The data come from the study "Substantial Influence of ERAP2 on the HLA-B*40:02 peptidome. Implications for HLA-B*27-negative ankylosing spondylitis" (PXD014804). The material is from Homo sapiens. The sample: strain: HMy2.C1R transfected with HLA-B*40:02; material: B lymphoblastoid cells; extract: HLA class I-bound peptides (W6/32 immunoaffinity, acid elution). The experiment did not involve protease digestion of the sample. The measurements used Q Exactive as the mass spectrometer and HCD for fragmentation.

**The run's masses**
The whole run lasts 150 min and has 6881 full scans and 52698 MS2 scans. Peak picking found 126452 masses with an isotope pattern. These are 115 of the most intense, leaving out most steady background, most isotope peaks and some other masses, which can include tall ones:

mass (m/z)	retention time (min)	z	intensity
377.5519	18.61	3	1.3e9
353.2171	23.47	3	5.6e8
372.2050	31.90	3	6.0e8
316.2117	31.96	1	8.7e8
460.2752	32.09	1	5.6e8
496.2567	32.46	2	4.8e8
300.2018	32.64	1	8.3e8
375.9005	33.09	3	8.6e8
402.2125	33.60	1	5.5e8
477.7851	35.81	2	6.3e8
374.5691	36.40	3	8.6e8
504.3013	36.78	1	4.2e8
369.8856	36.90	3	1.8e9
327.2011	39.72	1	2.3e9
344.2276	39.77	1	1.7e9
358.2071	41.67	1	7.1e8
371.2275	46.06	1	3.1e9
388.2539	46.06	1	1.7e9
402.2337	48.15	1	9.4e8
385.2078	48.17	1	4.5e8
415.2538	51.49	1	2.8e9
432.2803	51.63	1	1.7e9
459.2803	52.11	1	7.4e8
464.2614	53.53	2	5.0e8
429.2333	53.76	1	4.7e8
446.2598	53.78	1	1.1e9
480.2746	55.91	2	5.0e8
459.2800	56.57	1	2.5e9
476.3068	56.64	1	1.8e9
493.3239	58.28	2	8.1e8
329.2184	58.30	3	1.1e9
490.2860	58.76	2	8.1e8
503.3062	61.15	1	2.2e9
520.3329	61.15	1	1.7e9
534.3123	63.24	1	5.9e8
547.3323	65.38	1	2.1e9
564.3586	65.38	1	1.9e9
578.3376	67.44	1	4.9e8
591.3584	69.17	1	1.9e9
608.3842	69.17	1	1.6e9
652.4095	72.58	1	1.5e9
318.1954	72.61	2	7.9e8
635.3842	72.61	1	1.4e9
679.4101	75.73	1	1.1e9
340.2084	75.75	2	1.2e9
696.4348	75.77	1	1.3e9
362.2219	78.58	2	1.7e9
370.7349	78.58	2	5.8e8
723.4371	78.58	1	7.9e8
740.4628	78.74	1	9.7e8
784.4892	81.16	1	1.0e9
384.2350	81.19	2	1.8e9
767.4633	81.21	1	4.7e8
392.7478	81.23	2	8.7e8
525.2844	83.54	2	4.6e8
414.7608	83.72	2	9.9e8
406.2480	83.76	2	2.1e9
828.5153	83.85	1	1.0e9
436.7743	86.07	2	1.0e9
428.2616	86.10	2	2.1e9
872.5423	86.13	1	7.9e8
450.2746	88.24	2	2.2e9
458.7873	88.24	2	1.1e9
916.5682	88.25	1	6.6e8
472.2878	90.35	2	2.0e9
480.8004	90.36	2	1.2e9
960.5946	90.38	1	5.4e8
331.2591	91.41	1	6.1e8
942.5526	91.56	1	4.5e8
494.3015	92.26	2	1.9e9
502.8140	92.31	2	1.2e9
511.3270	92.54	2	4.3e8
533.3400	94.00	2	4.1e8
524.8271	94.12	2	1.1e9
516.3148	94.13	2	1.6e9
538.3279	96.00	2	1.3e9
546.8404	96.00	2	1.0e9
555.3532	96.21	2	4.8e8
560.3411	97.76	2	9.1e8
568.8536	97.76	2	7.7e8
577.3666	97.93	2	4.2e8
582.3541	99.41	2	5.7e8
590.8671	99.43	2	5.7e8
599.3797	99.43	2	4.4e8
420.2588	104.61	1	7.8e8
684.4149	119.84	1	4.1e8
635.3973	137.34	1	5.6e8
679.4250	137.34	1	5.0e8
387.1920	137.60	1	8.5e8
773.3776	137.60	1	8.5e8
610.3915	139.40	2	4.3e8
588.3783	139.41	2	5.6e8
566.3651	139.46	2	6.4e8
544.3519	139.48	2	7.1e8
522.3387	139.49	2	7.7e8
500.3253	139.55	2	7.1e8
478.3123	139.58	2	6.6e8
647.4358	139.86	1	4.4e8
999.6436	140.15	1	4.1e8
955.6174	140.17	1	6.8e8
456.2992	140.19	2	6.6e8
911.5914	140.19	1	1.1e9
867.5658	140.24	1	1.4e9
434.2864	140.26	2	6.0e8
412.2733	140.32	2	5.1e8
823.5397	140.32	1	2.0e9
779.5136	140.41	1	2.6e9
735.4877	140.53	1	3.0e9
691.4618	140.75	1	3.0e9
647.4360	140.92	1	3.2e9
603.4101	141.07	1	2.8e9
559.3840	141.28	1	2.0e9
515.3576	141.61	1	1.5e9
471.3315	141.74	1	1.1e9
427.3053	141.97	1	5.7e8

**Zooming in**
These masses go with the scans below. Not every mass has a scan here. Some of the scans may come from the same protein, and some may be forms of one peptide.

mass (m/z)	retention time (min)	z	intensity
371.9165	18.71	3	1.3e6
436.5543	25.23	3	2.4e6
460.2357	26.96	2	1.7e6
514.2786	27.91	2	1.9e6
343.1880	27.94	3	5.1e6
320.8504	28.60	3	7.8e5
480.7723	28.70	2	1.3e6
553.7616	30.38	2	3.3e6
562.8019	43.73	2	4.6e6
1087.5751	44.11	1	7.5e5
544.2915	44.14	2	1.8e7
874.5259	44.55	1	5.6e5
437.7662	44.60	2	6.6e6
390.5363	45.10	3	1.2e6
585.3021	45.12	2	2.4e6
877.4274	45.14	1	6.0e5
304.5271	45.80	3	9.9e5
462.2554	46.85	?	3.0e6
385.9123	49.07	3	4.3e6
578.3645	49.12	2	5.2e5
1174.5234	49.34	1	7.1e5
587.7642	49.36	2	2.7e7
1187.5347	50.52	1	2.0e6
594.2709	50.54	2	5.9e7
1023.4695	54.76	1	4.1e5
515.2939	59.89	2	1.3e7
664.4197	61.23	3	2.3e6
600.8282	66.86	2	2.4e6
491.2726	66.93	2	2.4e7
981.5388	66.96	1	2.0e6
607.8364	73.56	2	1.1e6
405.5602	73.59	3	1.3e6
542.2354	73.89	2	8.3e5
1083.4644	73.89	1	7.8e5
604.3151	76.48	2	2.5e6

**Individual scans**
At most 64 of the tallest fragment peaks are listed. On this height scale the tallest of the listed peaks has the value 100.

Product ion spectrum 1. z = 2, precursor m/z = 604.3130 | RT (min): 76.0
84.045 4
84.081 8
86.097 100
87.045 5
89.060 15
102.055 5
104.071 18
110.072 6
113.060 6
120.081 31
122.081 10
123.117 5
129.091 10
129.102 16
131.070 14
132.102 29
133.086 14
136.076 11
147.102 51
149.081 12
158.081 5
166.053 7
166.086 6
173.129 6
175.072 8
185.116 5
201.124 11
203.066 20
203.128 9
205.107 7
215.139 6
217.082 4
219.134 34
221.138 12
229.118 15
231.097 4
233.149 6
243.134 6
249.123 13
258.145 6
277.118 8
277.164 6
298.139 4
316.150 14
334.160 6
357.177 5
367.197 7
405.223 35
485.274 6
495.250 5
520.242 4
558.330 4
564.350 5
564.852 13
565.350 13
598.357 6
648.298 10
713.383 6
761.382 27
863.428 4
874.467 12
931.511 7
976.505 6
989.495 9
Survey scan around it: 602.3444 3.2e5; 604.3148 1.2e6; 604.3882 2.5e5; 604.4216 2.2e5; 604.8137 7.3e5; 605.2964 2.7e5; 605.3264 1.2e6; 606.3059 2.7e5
Identified fragments:
y1: 132.102
y2: 219.134
y3: 334.160
y8: 931.511
b2: 277.118
b4: 520.242
b5: 648.298
b6: 761.382
b7: 874.467
b8: 989.495
b8++: 495.250
y2-H2O: 201.124
y3-H2O: 316.150
a2: 249.123
int. DS-CO: 175.072
int. DS: 203.066
int. ID: 229.118
int. EK: 258.145
int. DQI: 357.177
int. KDQI: 485.274
immonium E-H2O: 84.045
immonium K-NH3: 84.081
immonium L/I: 86.097
immonium E: 102.055
immonium F: 120.081
Top candidate: FEKDQIIDSL
Estimated confidence: secure, 99%
Alternative assignments: none close

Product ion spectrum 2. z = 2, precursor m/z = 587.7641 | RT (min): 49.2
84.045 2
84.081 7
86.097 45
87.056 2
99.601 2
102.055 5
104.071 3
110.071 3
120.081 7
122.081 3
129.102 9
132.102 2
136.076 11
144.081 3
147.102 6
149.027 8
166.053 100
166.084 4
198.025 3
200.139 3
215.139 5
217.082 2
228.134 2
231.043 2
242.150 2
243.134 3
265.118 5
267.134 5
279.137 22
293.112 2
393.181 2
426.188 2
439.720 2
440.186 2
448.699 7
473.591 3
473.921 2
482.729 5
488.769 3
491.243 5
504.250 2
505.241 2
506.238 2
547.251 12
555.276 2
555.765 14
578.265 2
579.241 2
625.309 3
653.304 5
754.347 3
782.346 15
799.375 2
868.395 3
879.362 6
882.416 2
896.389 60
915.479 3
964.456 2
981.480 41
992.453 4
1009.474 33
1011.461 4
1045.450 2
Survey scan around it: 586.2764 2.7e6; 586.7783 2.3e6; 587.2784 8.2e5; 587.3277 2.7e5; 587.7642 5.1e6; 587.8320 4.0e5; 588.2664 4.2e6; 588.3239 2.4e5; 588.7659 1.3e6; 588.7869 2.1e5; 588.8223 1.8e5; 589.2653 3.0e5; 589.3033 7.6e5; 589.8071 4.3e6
Identified fragments:
y1: 166.053
y2: 279.137
y3: 393.181
y7: 882.416
y8: 1011.461
b2: 293.112
b4: 506.238
b5: 653.304
b6: 782.346
b7: 896.389
b7++: 448.699
b8: 1009.474
b8++: 505.241
y2-CH4SO: 215.139
b7-NH3: 879.362
b7-NH3++: 440.186
b8-NH3: 992.453
a2: 265.118
a5: 625.309
a6: 754.347
a7: 868.395
a8: 981.480
precursor-CH4SO++: 555.765
int. NI-CO: 200.139
int. NI: 228.134
immonium E-H2O: 84.045
immonium L/I: 86.097
immonium N: 87.056
immonium E: 102.055
immonium F: 120.081
immonium Y: 136.076
Top candidate: YERGFENIM(+15.99)
Estimated confidence: secure, 99%
Alternative assignments: none close

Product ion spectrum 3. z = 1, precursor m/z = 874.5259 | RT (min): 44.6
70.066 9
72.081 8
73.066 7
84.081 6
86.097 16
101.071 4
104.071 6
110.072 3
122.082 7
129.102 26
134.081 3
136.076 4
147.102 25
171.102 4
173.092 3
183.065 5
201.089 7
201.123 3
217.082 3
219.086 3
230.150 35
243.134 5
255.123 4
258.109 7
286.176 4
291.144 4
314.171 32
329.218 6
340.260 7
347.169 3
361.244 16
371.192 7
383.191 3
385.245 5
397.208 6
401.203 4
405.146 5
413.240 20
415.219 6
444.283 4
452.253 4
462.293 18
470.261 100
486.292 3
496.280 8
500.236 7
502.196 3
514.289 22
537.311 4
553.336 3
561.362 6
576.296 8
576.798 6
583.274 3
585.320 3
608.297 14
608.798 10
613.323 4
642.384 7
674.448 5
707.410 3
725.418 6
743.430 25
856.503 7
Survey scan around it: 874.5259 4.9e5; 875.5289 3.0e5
Identified fragments:
y3: 361.244
y4: 462.293
y5: 561.362
y6: 674.448
b2: 201.089
b3: 314.171
b4: 413.240
b5: 514.289
b6: 642.384
b7: 743.430
y4-H2O: 444.283
b5-H2O: 496.280
b7-H2O: 725.418
a2: 173.092
a3: 286.176
a4: 385.245
a5: 486.292
int. VTK: 329.218
immonium V: 72.081
immonium K-NH3: 84.081
immonium L/I: 86.097
Top candidate: AEIVTKTI
Estimated confidence: secure, 99%
Alternative assignments: none close

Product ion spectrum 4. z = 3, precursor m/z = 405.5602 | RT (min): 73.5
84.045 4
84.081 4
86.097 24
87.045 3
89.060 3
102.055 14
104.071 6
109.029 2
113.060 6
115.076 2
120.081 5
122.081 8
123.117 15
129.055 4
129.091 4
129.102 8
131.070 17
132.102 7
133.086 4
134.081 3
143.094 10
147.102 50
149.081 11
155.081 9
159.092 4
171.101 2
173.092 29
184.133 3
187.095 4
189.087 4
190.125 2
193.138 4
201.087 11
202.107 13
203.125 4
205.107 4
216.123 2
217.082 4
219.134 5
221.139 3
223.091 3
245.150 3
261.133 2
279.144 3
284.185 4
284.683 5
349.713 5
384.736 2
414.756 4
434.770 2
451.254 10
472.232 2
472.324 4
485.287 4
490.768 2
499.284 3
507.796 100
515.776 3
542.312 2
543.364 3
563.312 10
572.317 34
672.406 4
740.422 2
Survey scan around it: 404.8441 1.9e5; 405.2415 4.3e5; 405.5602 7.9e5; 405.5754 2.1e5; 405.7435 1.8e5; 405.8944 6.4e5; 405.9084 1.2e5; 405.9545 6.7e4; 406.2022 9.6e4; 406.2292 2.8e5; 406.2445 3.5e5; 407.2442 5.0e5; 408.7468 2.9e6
Identified fragments:
y1: 132.102
y4: 472.324
y5: 543.364
y6: 672.406
y7++: 414.756
y8++: 507.796
y9++: 572.317
b2: 201.087
y8-NH3++: 499.284
y9-H2O++: 563.312
a2: 173.092
int. EWR: 472.232
immonium E-H2O: 84.045
immonium L/I: 86.097
immonium E: 102.055
immonium W: 159.092
Top candidate: AEWREALRAL
Estimated confidence: secure, 99%
Alternative assignments: none close

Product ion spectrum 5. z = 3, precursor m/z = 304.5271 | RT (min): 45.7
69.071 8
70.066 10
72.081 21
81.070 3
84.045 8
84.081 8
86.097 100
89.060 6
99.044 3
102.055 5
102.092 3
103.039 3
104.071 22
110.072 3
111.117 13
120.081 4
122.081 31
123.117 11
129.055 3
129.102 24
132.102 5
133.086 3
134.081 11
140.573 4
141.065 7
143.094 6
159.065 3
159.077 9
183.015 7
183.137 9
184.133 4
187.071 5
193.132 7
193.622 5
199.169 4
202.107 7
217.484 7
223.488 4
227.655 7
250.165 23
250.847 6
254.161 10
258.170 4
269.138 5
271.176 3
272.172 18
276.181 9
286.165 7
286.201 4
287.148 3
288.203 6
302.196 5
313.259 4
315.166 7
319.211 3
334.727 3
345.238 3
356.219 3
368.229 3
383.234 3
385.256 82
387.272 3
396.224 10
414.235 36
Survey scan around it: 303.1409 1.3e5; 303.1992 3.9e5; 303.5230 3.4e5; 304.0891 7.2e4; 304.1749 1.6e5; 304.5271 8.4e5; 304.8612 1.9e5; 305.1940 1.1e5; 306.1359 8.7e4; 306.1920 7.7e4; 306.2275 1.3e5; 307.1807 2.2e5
Identified fragments:
y1: 132.102
y2: 288.203
y3: 385.256
y3++: 193.132
b2: 187.071
b3: 315.166
b4: 414.235
y2-NH3: 271.176
y3-NH3: 368.229
b4-H2O: 396.224
a2: 159.077
int. PR: 254.161
immonium P: 70.066
immonium V: 72.081
immonium E-H2O: 84.045
immonium K-NH3: 84.081
immonium L/I: 86.097
immonium E: 102.055
Top candidate: GEKVIPRL
Estimated confidence: secure, 99%
Alternative assignments: none close

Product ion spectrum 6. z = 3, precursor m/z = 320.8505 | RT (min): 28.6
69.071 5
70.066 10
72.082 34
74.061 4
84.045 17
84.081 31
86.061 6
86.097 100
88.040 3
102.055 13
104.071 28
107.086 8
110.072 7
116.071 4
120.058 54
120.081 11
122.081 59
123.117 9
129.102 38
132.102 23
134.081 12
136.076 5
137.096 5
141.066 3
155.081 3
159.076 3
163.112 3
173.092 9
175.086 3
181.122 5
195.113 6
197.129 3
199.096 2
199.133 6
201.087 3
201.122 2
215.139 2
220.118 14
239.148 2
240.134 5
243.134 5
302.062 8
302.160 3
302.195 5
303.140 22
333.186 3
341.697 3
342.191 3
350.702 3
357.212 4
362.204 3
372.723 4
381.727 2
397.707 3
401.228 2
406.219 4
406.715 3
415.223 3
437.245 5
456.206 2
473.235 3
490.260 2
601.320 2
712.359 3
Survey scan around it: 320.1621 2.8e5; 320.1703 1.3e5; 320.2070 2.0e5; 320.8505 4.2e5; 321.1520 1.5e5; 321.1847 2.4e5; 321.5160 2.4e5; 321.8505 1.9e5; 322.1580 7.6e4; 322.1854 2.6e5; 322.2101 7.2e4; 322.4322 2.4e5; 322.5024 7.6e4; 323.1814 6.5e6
Identified fragments:
y1: 132.102
b3++: 173.092
b4: 473.235
b5: 601.320
b6++: 350.702
b7++: 415.223
y2-H2O: 243.134
b2-H2O: 240.134
b4-NH3: 456.206
b6-H2O++: 341.697
b6-NH3++: 342.191
b7-H2O++: 406.219
b7-NH3++: 406.715
int. KVE: 357.212
immonium V: 72.082
immonium E-H2O: 84.045
immonium K-NH3: 84.081
immonium L/I: 86.097
immonium E: 102.055
Top candidate: KESQKVEL
Estimated confidence: secure, 98%
Alternative assignments: none close

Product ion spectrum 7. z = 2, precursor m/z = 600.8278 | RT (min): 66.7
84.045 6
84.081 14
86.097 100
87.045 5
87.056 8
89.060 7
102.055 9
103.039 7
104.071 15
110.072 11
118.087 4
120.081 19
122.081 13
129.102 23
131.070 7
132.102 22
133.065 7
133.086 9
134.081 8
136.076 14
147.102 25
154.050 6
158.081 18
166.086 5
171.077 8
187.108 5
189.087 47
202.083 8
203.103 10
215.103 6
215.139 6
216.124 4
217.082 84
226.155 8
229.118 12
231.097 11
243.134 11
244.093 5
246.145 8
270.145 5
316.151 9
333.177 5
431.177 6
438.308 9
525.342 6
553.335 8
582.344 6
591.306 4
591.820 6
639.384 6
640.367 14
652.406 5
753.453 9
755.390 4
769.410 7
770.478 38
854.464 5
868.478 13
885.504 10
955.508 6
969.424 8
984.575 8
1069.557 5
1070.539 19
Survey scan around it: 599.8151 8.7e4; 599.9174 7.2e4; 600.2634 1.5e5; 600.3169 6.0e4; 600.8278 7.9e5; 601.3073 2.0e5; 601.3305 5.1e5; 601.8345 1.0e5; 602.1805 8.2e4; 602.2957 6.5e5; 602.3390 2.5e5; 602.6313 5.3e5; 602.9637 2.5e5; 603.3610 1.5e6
Identified fragments:
y1: 132.102
y2: 246.145
y3: 333.177
y7: 770.478
y8: 885.504
y9: 984.575
b2: 217.082
b3: 316.151
b4: 431.177
b7: 769.410
b8: 868.478
b9: 955.508
b10: 1069.557
y2-NH3: 229.118
y7-NH3: 753.453
a2: 189.087
precursor-H2O++: 591.820
int. VS: 187.108
int. SN: 202.083
int. VD: 215.103
int. PK: 226.155
int. PKLV: 438.308
int. PKLVS: 525.342
int. PKLVSN: 639.384
immonium E-H2O: 84.045
immonium K-NH3: 84.081
immonium L/I: 86.097
immonium N: 87.056
immonium E: 102.055
Top candidate: SEVDPKLVSNL
Estimated confidence: secure, 99%
Alternative assignments: none close

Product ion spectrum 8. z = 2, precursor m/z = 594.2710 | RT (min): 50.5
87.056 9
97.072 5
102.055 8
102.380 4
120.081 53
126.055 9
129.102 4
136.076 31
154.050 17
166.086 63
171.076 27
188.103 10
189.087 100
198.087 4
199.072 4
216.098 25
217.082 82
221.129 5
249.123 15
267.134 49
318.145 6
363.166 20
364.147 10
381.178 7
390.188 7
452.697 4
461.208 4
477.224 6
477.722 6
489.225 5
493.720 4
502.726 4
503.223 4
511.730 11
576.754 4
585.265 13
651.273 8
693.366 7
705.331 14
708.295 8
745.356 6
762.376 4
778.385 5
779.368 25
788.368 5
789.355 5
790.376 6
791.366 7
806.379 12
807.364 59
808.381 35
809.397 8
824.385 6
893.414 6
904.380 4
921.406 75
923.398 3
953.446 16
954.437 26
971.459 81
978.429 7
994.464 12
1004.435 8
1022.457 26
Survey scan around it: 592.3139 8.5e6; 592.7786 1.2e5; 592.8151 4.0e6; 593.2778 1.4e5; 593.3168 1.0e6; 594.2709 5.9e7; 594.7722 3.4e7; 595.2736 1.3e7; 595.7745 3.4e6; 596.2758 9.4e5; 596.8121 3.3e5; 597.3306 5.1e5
Identified fragments:
y1: 166.086
y2: 267.134
y3: 381.178
y6: 693.366
y8: 971.459
b2: 217.082
b5: 651.273
b6: 708.295
b7: 807.364
b8: 921.406
b8++: 461.208
b9: 1022.457
b9++: 511.730
y2-H2O: 249.123
y3-H2O: 363.166
y3-NH3: 364.147
y7-NH3: 791.366
y8-H2O: 953.446
y8-NH3: 954.437
y8-H2O++: 477.224
y8-NH3++: 477.722
b2-H2O: 199.072
b7-H2O: 789.355
b8-NH3: 904.380
b8-NH3++: 452.697
b9-H2O: 1004.435
b9-H2O++: 502.726
a2: 189.087
a7: 779.368
a8: 893.414
a9: 994.464
precursor-H2O++: 585.265
int. NT-CO: 188.103
int. NT-H2O: 198.087
int. NT: 216.098
immonium N: 87.056
immonium E: 102.055
immonium F: 120.081
immonium Y: 136.076
b9-H2O++ isotope: 503.223
Top candidate: SEYDRGVNTF
Estimated confidence: secure, 99%
Alternative assignments: none close

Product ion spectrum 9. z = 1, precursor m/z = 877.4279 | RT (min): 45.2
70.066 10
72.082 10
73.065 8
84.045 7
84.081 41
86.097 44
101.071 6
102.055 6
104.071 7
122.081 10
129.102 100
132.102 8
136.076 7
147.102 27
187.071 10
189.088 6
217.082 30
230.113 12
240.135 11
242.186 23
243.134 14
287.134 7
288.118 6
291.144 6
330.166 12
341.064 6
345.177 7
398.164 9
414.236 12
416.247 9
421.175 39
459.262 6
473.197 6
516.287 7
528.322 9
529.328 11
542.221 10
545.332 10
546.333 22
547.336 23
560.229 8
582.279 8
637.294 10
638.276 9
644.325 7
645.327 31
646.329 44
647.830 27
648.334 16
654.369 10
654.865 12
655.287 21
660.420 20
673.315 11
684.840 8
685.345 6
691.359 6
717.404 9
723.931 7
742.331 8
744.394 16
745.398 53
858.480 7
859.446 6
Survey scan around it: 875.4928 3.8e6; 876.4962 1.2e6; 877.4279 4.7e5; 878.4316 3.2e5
Identified fragments:
y7: 691.359
b2: 187.071
b3: 288.118
b5: 473.197
b6: 560.229
b7: 673.315
b4-H2O: 398.164
b6-H2O: 542.221
b8-H2O: 742.331
immonium V: 72.082
immonium E-H2O: 84.045
immonium L/I: 86.097
immonium Q: 101.071
immonium E: 102.055
Top candidate: GETQGSLSV
Estimated confidence: probable, 90%
Alternative assignments: none close

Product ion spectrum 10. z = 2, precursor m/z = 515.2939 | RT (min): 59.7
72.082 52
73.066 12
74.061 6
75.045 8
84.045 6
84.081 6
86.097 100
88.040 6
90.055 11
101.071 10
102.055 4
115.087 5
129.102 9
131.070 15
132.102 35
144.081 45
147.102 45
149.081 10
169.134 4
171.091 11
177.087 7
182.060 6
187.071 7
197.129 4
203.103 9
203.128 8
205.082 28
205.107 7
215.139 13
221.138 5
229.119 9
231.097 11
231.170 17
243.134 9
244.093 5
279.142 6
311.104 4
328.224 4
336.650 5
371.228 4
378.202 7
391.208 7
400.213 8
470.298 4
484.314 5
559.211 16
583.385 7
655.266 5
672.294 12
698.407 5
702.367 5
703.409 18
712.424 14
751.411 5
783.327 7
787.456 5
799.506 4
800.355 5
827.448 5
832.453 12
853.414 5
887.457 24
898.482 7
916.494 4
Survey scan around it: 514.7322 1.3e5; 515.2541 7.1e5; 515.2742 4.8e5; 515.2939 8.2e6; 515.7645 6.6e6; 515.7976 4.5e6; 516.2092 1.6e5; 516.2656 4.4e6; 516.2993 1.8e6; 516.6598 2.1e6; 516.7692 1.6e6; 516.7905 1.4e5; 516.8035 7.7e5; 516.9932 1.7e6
Identified fragments:
y1: 90.055
y2: 205.082
y7: 787.456
y8: 916.494
b2: 243.134
b3: 371.228
b4: 484.314
b5: 583.385
b6: 712.424
y2-H2O: 187.071
y8-H2O: 898.482
a2: 215.139
int. EKIV: 470.298
immonium V: 72.082
immonium E-H2O: 84.045
immonium K-NH3: 84.081
immonium L/I: 86.097
immonium D: 88.040
immonium E: 102.055
Top candidate: IEKIVEIDA
Estimated confidence: secure, 99%
Alternative assignments: none close

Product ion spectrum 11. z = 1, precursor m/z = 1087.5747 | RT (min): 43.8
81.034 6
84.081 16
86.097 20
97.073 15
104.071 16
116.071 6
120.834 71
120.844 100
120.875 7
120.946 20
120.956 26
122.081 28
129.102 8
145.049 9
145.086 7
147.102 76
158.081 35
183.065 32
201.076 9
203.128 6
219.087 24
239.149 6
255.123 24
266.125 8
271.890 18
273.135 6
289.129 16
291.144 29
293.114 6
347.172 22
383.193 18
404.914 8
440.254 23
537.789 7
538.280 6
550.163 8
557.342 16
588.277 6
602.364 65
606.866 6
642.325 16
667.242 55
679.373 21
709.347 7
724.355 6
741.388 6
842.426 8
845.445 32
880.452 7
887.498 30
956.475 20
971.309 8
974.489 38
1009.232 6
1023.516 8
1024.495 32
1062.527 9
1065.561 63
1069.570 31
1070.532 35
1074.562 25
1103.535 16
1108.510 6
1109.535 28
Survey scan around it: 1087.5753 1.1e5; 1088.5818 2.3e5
Identified fragments:
y5: 602.364
y7: 845.445
y8: 974.489
b5: 642.325
b6: 741.388
b8: 956.475
b6-NH3: 724.355
precursor-H2O: 1069.570
precursor-NH3: 1070.532
immonium L/I: 86.097
Top candidate: LEQDRVQSL
Estimated confidence: probable, 90%
Alternative assignments: none close

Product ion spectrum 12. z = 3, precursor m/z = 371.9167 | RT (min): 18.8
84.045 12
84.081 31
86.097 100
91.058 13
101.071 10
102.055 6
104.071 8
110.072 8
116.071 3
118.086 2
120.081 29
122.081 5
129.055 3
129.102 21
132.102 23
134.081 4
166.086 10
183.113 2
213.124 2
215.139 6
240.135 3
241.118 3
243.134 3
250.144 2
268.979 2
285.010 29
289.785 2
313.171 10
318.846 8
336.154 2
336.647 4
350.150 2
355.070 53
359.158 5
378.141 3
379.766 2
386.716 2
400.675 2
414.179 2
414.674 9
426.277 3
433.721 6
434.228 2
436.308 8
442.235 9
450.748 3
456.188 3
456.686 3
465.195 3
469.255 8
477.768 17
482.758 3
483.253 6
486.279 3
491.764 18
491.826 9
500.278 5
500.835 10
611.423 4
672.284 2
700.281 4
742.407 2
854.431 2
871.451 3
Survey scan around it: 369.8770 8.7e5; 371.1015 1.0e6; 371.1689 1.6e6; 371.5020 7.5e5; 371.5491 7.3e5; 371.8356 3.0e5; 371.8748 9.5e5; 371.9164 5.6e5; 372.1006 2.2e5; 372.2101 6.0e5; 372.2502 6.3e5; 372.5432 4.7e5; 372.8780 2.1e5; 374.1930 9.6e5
Identified fragments:
y1: 132.102
y6++: 379.766
y7++: 436.308
y8++: 500.835
b2: 243.134
b8++: 491.826
a2: 215.139
immonium E-H2O: 84.045
immonium K-NH3: 84.081
immonium L/I: 86.097
immonium E: 102.055
Top candidate: IEIKNKKKL
Estimated confidence: probable, 90%
Alternative assignments: none close

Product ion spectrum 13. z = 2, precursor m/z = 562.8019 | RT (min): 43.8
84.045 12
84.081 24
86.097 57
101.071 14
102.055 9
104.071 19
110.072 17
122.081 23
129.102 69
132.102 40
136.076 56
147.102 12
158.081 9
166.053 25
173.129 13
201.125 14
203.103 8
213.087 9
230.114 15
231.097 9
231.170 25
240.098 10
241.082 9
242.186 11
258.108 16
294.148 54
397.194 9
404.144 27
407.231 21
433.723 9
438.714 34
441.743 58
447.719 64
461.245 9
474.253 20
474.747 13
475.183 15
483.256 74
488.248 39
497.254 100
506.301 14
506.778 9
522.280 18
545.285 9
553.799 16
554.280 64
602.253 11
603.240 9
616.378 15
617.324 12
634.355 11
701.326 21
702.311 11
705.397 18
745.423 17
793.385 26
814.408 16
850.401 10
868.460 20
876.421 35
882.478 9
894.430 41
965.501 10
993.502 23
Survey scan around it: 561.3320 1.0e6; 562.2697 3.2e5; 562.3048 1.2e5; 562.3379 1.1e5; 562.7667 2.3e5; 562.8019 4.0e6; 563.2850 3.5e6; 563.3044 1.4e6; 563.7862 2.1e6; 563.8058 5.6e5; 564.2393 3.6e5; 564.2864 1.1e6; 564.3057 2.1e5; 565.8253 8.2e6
Identified fragments:
y1: 132.102
y5: 616.378
y6: 745.423
y7: 882.478
y7++: 441.743
b8: 993.502
b8++: 497.254
b8-H2O++: 488.248
precursor-H2O++: 553.799
immonium E-H2O: 84.045
immonium L/I: 86.097
immonium Q: 101.071
immonium E: 102.055
immonium H: 110.072
Top candidate: LEHELQSRL
Estimated confidence: uncertain, 50%
Alternative assignments: none close
Another precursor seems to contribute: QEYAQVIKM(+15.99), 2+, precursor 563.28. Ions: y1 166.053, b2 258.108, y2 294.148, y3 407.231, y4 506.301, y5 634.355, y6 705.397, y7 868.460

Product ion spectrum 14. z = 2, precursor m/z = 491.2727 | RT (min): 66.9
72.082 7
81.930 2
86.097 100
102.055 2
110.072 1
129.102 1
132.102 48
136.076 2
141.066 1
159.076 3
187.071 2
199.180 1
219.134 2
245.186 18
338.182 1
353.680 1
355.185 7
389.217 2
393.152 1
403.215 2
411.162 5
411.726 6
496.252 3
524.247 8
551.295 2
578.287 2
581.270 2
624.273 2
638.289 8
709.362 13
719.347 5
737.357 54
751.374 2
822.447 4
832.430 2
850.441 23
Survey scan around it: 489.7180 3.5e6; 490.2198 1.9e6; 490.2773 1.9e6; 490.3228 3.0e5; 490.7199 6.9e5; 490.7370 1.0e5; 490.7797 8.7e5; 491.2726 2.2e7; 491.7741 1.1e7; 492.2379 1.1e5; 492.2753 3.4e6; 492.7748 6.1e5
Identified fragments:
y1: 132.102
y2: 245.186
b2: 187.071
b4: 411.162
b5: 524.247
b6: 581.270
b7: 638.289
b8: 737.357
b9: 850.441
b4-H2O: 393.152
b8-H2O: 719.347
b9-H2O: 832.430
a2: 159.076
a5: 496.252
a8: 709.362
a9: 822.447
int. SHI: 338.182
immonium V: 72.082
immonium L/I: 86.097
immonium E: 102.055
immonium H: 110.072
Top candidate: GESHIGGVLL
Estimated confidence: secure, 99%
Alternative assignments: none close

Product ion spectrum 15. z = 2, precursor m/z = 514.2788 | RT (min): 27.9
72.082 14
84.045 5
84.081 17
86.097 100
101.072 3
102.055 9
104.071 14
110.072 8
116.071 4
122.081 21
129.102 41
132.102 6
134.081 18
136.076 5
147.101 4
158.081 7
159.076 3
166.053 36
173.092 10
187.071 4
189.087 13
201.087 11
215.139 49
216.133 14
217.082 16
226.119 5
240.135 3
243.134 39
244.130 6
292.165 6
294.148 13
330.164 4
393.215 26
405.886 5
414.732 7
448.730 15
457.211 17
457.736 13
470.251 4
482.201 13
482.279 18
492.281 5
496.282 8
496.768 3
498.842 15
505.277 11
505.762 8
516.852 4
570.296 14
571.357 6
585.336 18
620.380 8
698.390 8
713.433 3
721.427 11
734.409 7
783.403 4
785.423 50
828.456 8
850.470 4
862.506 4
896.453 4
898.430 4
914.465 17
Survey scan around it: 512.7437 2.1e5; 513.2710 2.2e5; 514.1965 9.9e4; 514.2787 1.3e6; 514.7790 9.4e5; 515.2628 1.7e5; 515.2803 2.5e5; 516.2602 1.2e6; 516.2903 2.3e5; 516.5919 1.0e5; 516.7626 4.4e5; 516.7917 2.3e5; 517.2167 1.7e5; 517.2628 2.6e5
Identified fragments:
y1: 166.053
y2: 294.148
y3: 457.211
y4: 570.296
y5: 698.390
y6: 785.423
y6++: 393.215
y7: 914.465
y7++: 457.736
b2: 243.134
b3: 330.164
b6: 734.409
b7: 862.506
y6-CH4SO: 721.427
y7-CH4SO: 850.470
y7-H2O: 896.453
y7-H2O++: 448.730
a2: 215.139
precursor-CH4SO++: 482.279
precursor-H2O++: 505.277
precursor-NH3++: 505.762
int. ES-CO: 189.087
int. SK: 216.133
int. ES: 217.082
int. YK: 292.165
int. SKIY: 492.281
immonium E-H2O: 84.045
immonium K-NH3: 84.081
immonium L/I: 86.097
immonium E: 102.055
immonium Y: 136.076
Top candidate: IESKIYKM(+15.99)
Estimated confidence: secure, 99%
Alternative assignments: none close

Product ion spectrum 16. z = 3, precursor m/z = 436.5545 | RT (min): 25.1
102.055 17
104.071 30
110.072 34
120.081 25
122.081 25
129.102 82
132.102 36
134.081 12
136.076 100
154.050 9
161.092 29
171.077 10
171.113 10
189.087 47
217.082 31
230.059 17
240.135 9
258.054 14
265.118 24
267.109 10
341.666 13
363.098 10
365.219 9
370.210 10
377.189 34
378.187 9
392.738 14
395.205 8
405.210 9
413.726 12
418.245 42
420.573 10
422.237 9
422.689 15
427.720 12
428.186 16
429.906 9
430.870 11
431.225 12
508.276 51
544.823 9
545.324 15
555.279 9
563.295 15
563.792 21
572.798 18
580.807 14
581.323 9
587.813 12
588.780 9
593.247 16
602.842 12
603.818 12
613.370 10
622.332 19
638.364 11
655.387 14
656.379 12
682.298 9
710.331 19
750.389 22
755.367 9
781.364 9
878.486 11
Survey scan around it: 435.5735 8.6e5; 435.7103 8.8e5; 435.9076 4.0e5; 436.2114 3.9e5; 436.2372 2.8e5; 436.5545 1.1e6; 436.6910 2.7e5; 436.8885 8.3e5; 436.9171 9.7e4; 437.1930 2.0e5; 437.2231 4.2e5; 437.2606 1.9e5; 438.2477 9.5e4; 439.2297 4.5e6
Identified fragments:
y1: 132.102
y5: 622.332
y6: 750.389
y7: 878.486
y8++: 508.276
y9++: 572.798
b9++: 588.780
y2-H2O: 171.113
y9-H2O++: 563.792
a2: 265.118
int. EHK: 395.205
immonium E: 102.055
immonium H: 110.072
immonium Y: 136.076
Top candidate: YEHKQYRNGL
Estimated confidence: secure, 99%
Alternative assignments: none close

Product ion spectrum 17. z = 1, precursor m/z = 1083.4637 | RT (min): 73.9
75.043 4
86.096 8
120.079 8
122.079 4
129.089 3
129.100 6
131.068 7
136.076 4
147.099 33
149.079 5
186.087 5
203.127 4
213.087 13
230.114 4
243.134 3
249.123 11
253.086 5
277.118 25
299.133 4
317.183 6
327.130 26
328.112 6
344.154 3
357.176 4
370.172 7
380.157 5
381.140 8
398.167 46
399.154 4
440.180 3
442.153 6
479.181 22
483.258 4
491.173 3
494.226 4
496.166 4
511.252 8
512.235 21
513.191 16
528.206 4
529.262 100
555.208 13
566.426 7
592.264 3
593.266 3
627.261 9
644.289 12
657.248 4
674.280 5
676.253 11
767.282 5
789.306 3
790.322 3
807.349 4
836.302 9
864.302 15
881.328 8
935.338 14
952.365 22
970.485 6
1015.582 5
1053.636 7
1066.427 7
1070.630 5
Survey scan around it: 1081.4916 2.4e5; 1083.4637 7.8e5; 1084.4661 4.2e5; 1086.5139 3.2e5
Identified fragments:
y3: 317.183
y5: 529.262
y6: 644.289
y7: 807.349
b2: 277.118
b3: 440.180
b4: 555.208
b6: 767.282
b7: 881.328
b8: 952.365
y5-H2O: 511.252
y5-NH3: 512.235
y6-NH3: 627.261
y7-NH3: 790.322
b7-NH3: 864.302
b8-NH3: 935.338
a2: 249.123
precursor-NH3: 1066.427
int. NA: 186.087
int. DP: 213.087
int. PDN: 327.130
int. DPD: 328.112
int. PDNA: 398.167
int. DPDN: 442.153
int. YDPD: 491.173
immonium L/I: 86.096
immonium F: 120.079
immonium Y: 136.076
Top candidate: FEYDPDNAL
Estimated confidence: secure, 99%
Alternative assignments: none close

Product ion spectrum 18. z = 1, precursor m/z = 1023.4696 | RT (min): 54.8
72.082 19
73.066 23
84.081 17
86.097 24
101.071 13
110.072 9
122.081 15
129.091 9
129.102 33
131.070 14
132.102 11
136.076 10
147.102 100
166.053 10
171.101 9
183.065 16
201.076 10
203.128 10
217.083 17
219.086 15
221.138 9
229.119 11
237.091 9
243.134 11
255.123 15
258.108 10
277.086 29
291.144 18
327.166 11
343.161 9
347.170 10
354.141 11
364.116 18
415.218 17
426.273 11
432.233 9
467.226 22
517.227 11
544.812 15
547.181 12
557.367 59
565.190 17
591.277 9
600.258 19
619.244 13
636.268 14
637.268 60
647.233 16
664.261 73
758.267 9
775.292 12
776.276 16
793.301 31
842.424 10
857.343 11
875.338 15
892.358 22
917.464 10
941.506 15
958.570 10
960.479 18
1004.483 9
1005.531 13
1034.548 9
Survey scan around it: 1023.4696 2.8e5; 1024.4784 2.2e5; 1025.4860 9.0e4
Identified fragments:
y1: 132.102
b2: 277.086
b3: 364.116
b5: 565.190
b6: 664.261
b7: 793.301
b8: 892.358
b5-H2O: 547.181
b6-CH4SO: 600.258
b6-NH3: 647.233
b7-H2O: 775.292
b7-NH3: 776.276
b8-NH3: 875.338
a6: 636.268
int. NVE: 343.161
immonium V: 72.082
immonium L/I: 86.097
Top candidate: M(+15.99)ESSNVEVL
Estimated confidence: secure, 99%
Alternative assignments: none close

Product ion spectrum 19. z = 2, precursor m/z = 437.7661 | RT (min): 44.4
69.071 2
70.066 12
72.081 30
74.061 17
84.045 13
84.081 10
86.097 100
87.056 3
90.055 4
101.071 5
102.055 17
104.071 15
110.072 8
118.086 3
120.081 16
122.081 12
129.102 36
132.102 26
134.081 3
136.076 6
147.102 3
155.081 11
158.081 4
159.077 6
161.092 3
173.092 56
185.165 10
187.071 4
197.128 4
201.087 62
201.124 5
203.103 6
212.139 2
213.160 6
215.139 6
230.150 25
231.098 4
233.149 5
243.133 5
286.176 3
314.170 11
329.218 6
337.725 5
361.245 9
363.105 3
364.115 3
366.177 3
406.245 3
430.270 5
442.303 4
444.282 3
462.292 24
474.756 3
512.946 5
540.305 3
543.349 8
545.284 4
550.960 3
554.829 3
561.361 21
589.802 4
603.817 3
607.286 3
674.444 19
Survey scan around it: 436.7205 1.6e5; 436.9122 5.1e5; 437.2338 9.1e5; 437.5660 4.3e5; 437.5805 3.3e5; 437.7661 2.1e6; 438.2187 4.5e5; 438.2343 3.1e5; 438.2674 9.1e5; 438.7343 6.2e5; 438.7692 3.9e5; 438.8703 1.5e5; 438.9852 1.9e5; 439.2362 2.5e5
The same neutral mass as scan 3, at another charge and at about the same time. Recurring here: scan 3's b2, b3, y3, y4, y5 and y6.
Identified fragments:
y1: 132.102
y2: 233.149
y3: 361.245
y4: 462.292
y5: 561.361
y6: 674.444
y6++: 337.725
b2: 201.087
b3: 314.170
y2-H2O: 215.139
y4-H2O: 444.282
y5-H2O: 543.349
a2: 173.092
a3: 286.176
int. IV-CO: 185.165
int. VT: 201.124
int. TK-H2O: 212.139
int. IV: 213.160
int. TK: 230.150
int. EI: 243.133
int. VTK: 329.218
int. IVTK: 442.303
immonium V: 72.081
immonium T: 74.061
immonium E-H2O: 84.045
immonium K-NH3: 84.081
immonium L/I: 86.097
immonium E: 102.055
Top candidate: AEIVTKTI
Estimated confidence: secure, 99%
Alternative assignments: none close

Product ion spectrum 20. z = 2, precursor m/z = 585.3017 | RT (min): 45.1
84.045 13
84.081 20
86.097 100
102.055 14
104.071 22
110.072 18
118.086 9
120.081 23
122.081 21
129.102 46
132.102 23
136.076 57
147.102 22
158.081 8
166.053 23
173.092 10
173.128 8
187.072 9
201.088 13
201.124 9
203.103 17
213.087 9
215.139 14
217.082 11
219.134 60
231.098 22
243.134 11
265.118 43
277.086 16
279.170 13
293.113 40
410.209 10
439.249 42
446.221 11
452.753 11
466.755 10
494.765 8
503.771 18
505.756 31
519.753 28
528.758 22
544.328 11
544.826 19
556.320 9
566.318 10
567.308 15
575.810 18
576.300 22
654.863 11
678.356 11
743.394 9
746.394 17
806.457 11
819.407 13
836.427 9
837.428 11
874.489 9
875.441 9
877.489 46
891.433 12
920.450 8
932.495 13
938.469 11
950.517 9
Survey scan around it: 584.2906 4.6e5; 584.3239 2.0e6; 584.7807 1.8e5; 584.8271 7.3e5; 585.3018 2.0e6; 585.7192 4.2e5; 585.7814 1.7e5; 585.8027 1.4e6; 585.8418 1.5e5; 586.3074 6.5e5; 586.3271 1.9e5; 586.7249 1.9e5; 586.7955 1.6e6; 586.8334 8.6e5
Identified fragments:
y1: 132.102
y2: 279.170
y5: 678.356
y6: 806.457
y7: 877.489
y7++: 439.249
y8++: 503.771
b2: 293.113
b7: 891.433
b7++: 446.221
b8++: 519.753
y8-H2O++: 494.765
a2: 265.118
precursor-H2O++: 576.300
int. EA-CO: 173.092
int. EA: 201.088
immonium E-H2O: 84.045
immonium K-NH3: 84.081
immonium L/I: 86.097
immonium E: 102.055
immonium F: 120.081
immonium Y: 136.076
Top candidate: YEAKRNEFL
Estimated confidence: secure, 99%
Alternative assignments: none close

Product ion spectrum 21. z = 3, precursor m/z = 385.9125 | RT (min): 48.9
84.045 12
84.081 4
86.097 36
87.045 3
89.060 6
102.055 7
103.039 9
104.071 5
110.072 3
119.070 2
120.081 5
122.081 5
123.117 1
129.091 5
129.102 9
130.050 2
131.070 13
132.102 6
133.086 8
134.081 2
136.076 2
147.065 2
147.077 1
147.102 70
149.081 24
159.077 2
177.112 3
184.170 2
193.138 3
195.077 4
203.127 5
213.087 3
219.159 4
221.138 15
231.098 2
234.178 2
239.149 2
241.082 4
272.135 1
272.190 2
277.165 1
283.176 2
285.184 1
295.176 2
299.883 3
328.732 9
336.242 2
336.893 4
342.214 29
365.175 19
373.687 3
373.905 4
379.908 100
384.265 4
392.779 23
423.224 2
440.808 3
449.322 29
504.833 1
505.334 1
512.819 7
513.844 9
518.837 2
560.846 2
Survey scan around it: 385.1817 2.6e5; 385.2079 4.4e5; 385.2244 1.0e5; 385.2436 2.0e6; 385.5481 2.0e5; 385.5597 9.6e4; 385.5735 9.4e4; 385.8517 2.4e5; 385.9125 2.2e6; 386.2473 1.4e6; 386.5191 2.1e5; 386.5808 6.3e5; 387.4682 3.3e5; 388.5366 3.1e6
Identified fragments:
y1: 132.102
y4++: 272.190
y5++: 328.732
y6++: 392.779
y7++: 449.322
y7+++: 299.883
y8++: 513.844
b8++: 512.819
y6-NH3++: 384.265
y7-NH3++: 440.808
y8-H2O++: 504.833
y8-NH3++: 505.334
b2-H2O: 241.082
a1: 102.055
a2: 231.098
precursor-H2O+++: 379.908
immonium E-H2O: 84.045
immonium K-NH3: 84.081
immonium L/I: 86.097
Top candidate: EELKIRRVL
Estimated confidence: secure, 99%
Alternative assignments: none close

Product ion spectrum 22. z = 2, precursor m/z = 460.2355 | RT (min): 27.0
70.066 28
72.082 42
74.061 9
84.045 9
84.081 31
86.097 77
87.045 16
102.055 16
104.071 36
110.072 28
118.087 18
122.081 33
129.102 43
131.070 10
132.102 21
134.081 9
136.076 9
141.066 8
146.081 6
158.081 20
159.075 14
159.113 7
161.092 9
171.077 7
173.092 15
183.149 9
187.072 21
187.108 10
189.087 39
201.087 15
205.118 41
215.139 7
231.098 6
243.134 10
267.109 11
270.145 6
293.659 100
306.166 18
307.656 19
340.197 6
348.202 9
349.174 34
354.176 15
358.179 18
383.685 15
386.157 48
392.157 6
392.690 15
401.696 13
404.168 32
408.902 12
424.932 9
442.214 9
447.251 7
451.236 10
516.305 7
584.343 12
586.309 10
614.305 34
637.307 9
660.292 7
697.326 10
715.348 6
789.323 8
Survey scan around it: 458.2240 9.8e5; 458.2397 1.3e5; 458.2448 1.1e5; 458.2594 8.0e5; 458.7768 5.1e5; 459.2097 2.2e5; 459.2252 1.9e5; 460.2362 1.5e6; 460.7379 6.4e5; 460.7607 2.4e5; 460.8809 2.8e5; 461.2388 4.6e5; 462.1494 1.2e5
Identified fragments:
y1: 118.087
y2: 205.118
y3: 306.166
y5: 516.305
b2: 267.109
b3: 404.168
b5: 614.305
b5++: 307.656
b6: 715.348
b6++: 358.179
b7++: 401.696
y2-H2O: 187.108
b3-H2O: 386.157
b6-H2O++: 349.174
b7-H2O++: 392.690
a5: 586.309
int. TS-CO: 161.092
int. TS-H2O: 171.077
int. TS: 189.087
int. IT: 215.139
int. HPI: 348.202
immonium P: 70.066
immonium V: 72.082
immonium T: 74.061
immonium E-H2O: 84.045
immonium L/I: 86.097
immonium E: 102.055
immonium H: 110.072
Top candidate: HEHPITSV
Estimated confidence: secure, 99%
Alternative assignments: none close

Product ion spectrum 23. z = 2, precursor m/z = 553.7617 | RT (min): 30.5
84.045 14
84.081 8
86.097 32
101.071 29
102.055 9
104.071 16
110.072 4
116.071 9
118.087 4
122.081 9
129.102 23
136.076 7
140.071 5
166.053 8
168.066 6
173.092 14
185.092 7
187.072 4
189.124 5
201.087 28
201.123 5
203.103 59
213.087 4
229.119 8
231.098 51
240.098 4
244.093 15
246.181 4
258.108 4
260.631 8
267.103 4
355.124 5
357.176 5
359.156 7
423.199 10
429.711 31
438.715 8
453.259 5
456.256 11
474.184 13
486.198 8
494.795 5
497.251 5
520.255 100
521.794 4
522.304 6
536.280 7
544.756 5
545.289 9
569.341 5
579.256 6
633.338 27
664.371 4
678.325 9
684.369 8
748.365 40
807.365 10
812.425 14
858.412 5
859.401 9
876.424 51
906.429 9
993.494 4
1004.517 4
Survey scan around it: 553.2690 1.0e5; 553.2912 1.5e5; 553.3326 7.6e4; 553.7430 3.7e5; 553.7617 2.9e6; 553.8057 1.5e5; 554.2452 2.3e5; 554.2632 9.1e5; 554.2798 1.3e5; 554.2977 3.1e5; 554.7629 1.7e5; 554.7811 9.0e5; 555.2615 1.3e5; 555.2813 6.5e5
Identified fragments:
y1: 166.053
y2: 267.103
y3: 423.199
y4: 520.255
y4++: 260.631
y5: 633.338
y6: 748.365
y7: 876.424
y7++: 438.715
b2: 231.098
b3: 359.156
b4: 474.184
y4-CH4SO: 456.256
y5-CH4SO: 569.341
y6-CH4SO: 684.369
y7-CH4SO: 812.425
y7-H2O: 858.412
y7-NH3: 859.401
y7-H2O++: 429.711
b2-H2O: 213.087
a2: 203.103
precursor-H2O++: 544.756
int. DL-CO: 201.123
int. DL: 229.119
int. EQ-H2O: 240.098
int. QD: 244.093
int. EQ: 258.108
int. QDL: 357.176
immonium E-H2O: 84.045
immonium L/I: 86.097
immonium Q: 101.071
immonium E: 102.055
Top candidate: TEQDLPRTM(+15.99)
Estimated confidence: secure, 99%
Alternative assignments: none close

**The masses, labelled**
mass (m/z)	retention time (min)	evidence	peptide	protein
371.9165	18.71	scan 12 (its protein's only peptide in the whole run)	IEIKNKKKL	GBF1 (rests on one peptide)
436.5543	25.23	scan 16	YEHKQYRNGL	NAA15
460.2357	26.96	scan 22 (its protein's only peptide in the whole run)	HEHPITSV	IFT80 (rests on one peptide)
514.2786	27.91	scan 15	IESKIYKM(+15.99)	CSNK1D
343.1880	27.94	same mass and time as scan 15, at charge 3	IESKIYKM(+15.99)	CSNK1D
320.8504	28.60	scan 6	KESQKVEL	MCM3
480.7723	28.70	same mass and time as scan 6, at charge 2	KESQKVEL	MCM3
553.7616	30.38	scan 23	TEQDLPRTM(+15.99)	ZMYM3
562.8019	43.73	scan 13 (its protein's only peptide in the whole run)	LEHELQSRL (uncertain)	ATG9A, if the peptide is right (rests on one peptide)
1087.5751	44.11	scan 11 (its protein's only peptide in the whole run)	LEQDRVQSL	HBS1L (rests on one peptide)
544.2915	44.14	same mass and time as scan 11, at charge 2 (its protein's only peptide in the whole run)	LEQDRVQSL	HBS1L (rests on one peptide)
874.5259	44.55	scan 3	AEIVTKTI	SNRNP200
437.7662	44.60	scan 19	AEIVTKTI	SNRNP200
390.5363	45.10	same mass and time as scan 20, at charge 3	YEAKRNEFL	SEPTIN6 (or a close relative)
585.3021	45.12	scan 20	YEAKRNEFL	SEPTIN6 (or a close relative)
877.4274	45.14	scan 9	GETQGSLSV	BICD2
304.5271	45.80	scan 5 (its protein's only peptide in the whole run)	GEKVIPRL	DNTTIP1 (rests on one peptide)
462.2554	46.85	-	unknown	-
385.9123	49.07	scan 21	EELKIRRVL	SEPTIN6
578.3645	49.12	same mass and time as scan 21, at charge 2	EELKIRRVL	SEPTIN6
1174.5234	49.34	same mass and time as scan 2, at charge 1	YERGFENIM(+15.99)	TMEM214
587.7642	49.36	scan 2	YERGFENIM(+15.99)	TMEM214
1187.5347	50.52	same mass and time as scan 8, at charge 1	SEYDRGVNTF	PSMA5
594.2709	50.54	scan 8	SEYDRGVNTF	PSMA5
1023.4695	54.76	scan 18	M(+15.99)ESSNVEVL	TLE1 (or a close relative)
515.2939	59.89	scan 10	IEKIVEIDA	PSMA5
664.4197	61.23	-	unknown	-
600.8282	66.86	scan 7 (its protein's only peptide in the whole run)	SEVDPKLVSNL	SMARCAL1 (rests on one peptide)
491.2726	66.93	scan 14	GESHIGGVLL	FERMT3
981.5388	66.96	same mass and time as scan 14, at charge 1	GESHIGGVLL	FERMT3
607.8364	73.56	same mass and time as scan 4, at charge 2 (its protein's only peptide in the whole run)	AEWREALRAL	C8orf33 (rests on one peptide)
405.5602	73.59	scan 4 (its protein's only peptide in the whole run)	AEWREALRAL	C8orf33 (rests on one peptide)
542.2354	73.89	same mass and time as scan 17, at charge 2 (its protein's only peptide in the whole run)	FEYDPDNAL	POLR2C (rests on one peptide)
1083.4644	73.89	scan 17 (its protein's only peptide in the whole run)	FEYDPDNAL	POLR2C (rests on one peptide)
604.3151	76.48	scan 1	FEKDQIIDSL	SCYL2

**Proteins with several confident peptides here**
- Scans 8 and 10: 2 peptides of Proteasome subunit alpha type-5 (PSMA5, P28066). These scans cover residues 6-15 and 64-72 of its 241 residues.
- Scans 20 and 21: 2 peptides of Septin-6 (SEPTIN6, Q14141). These scans cover residues 132-140 and 324-332 of its 434 residues. 1 of the peptides could also come from a close relative.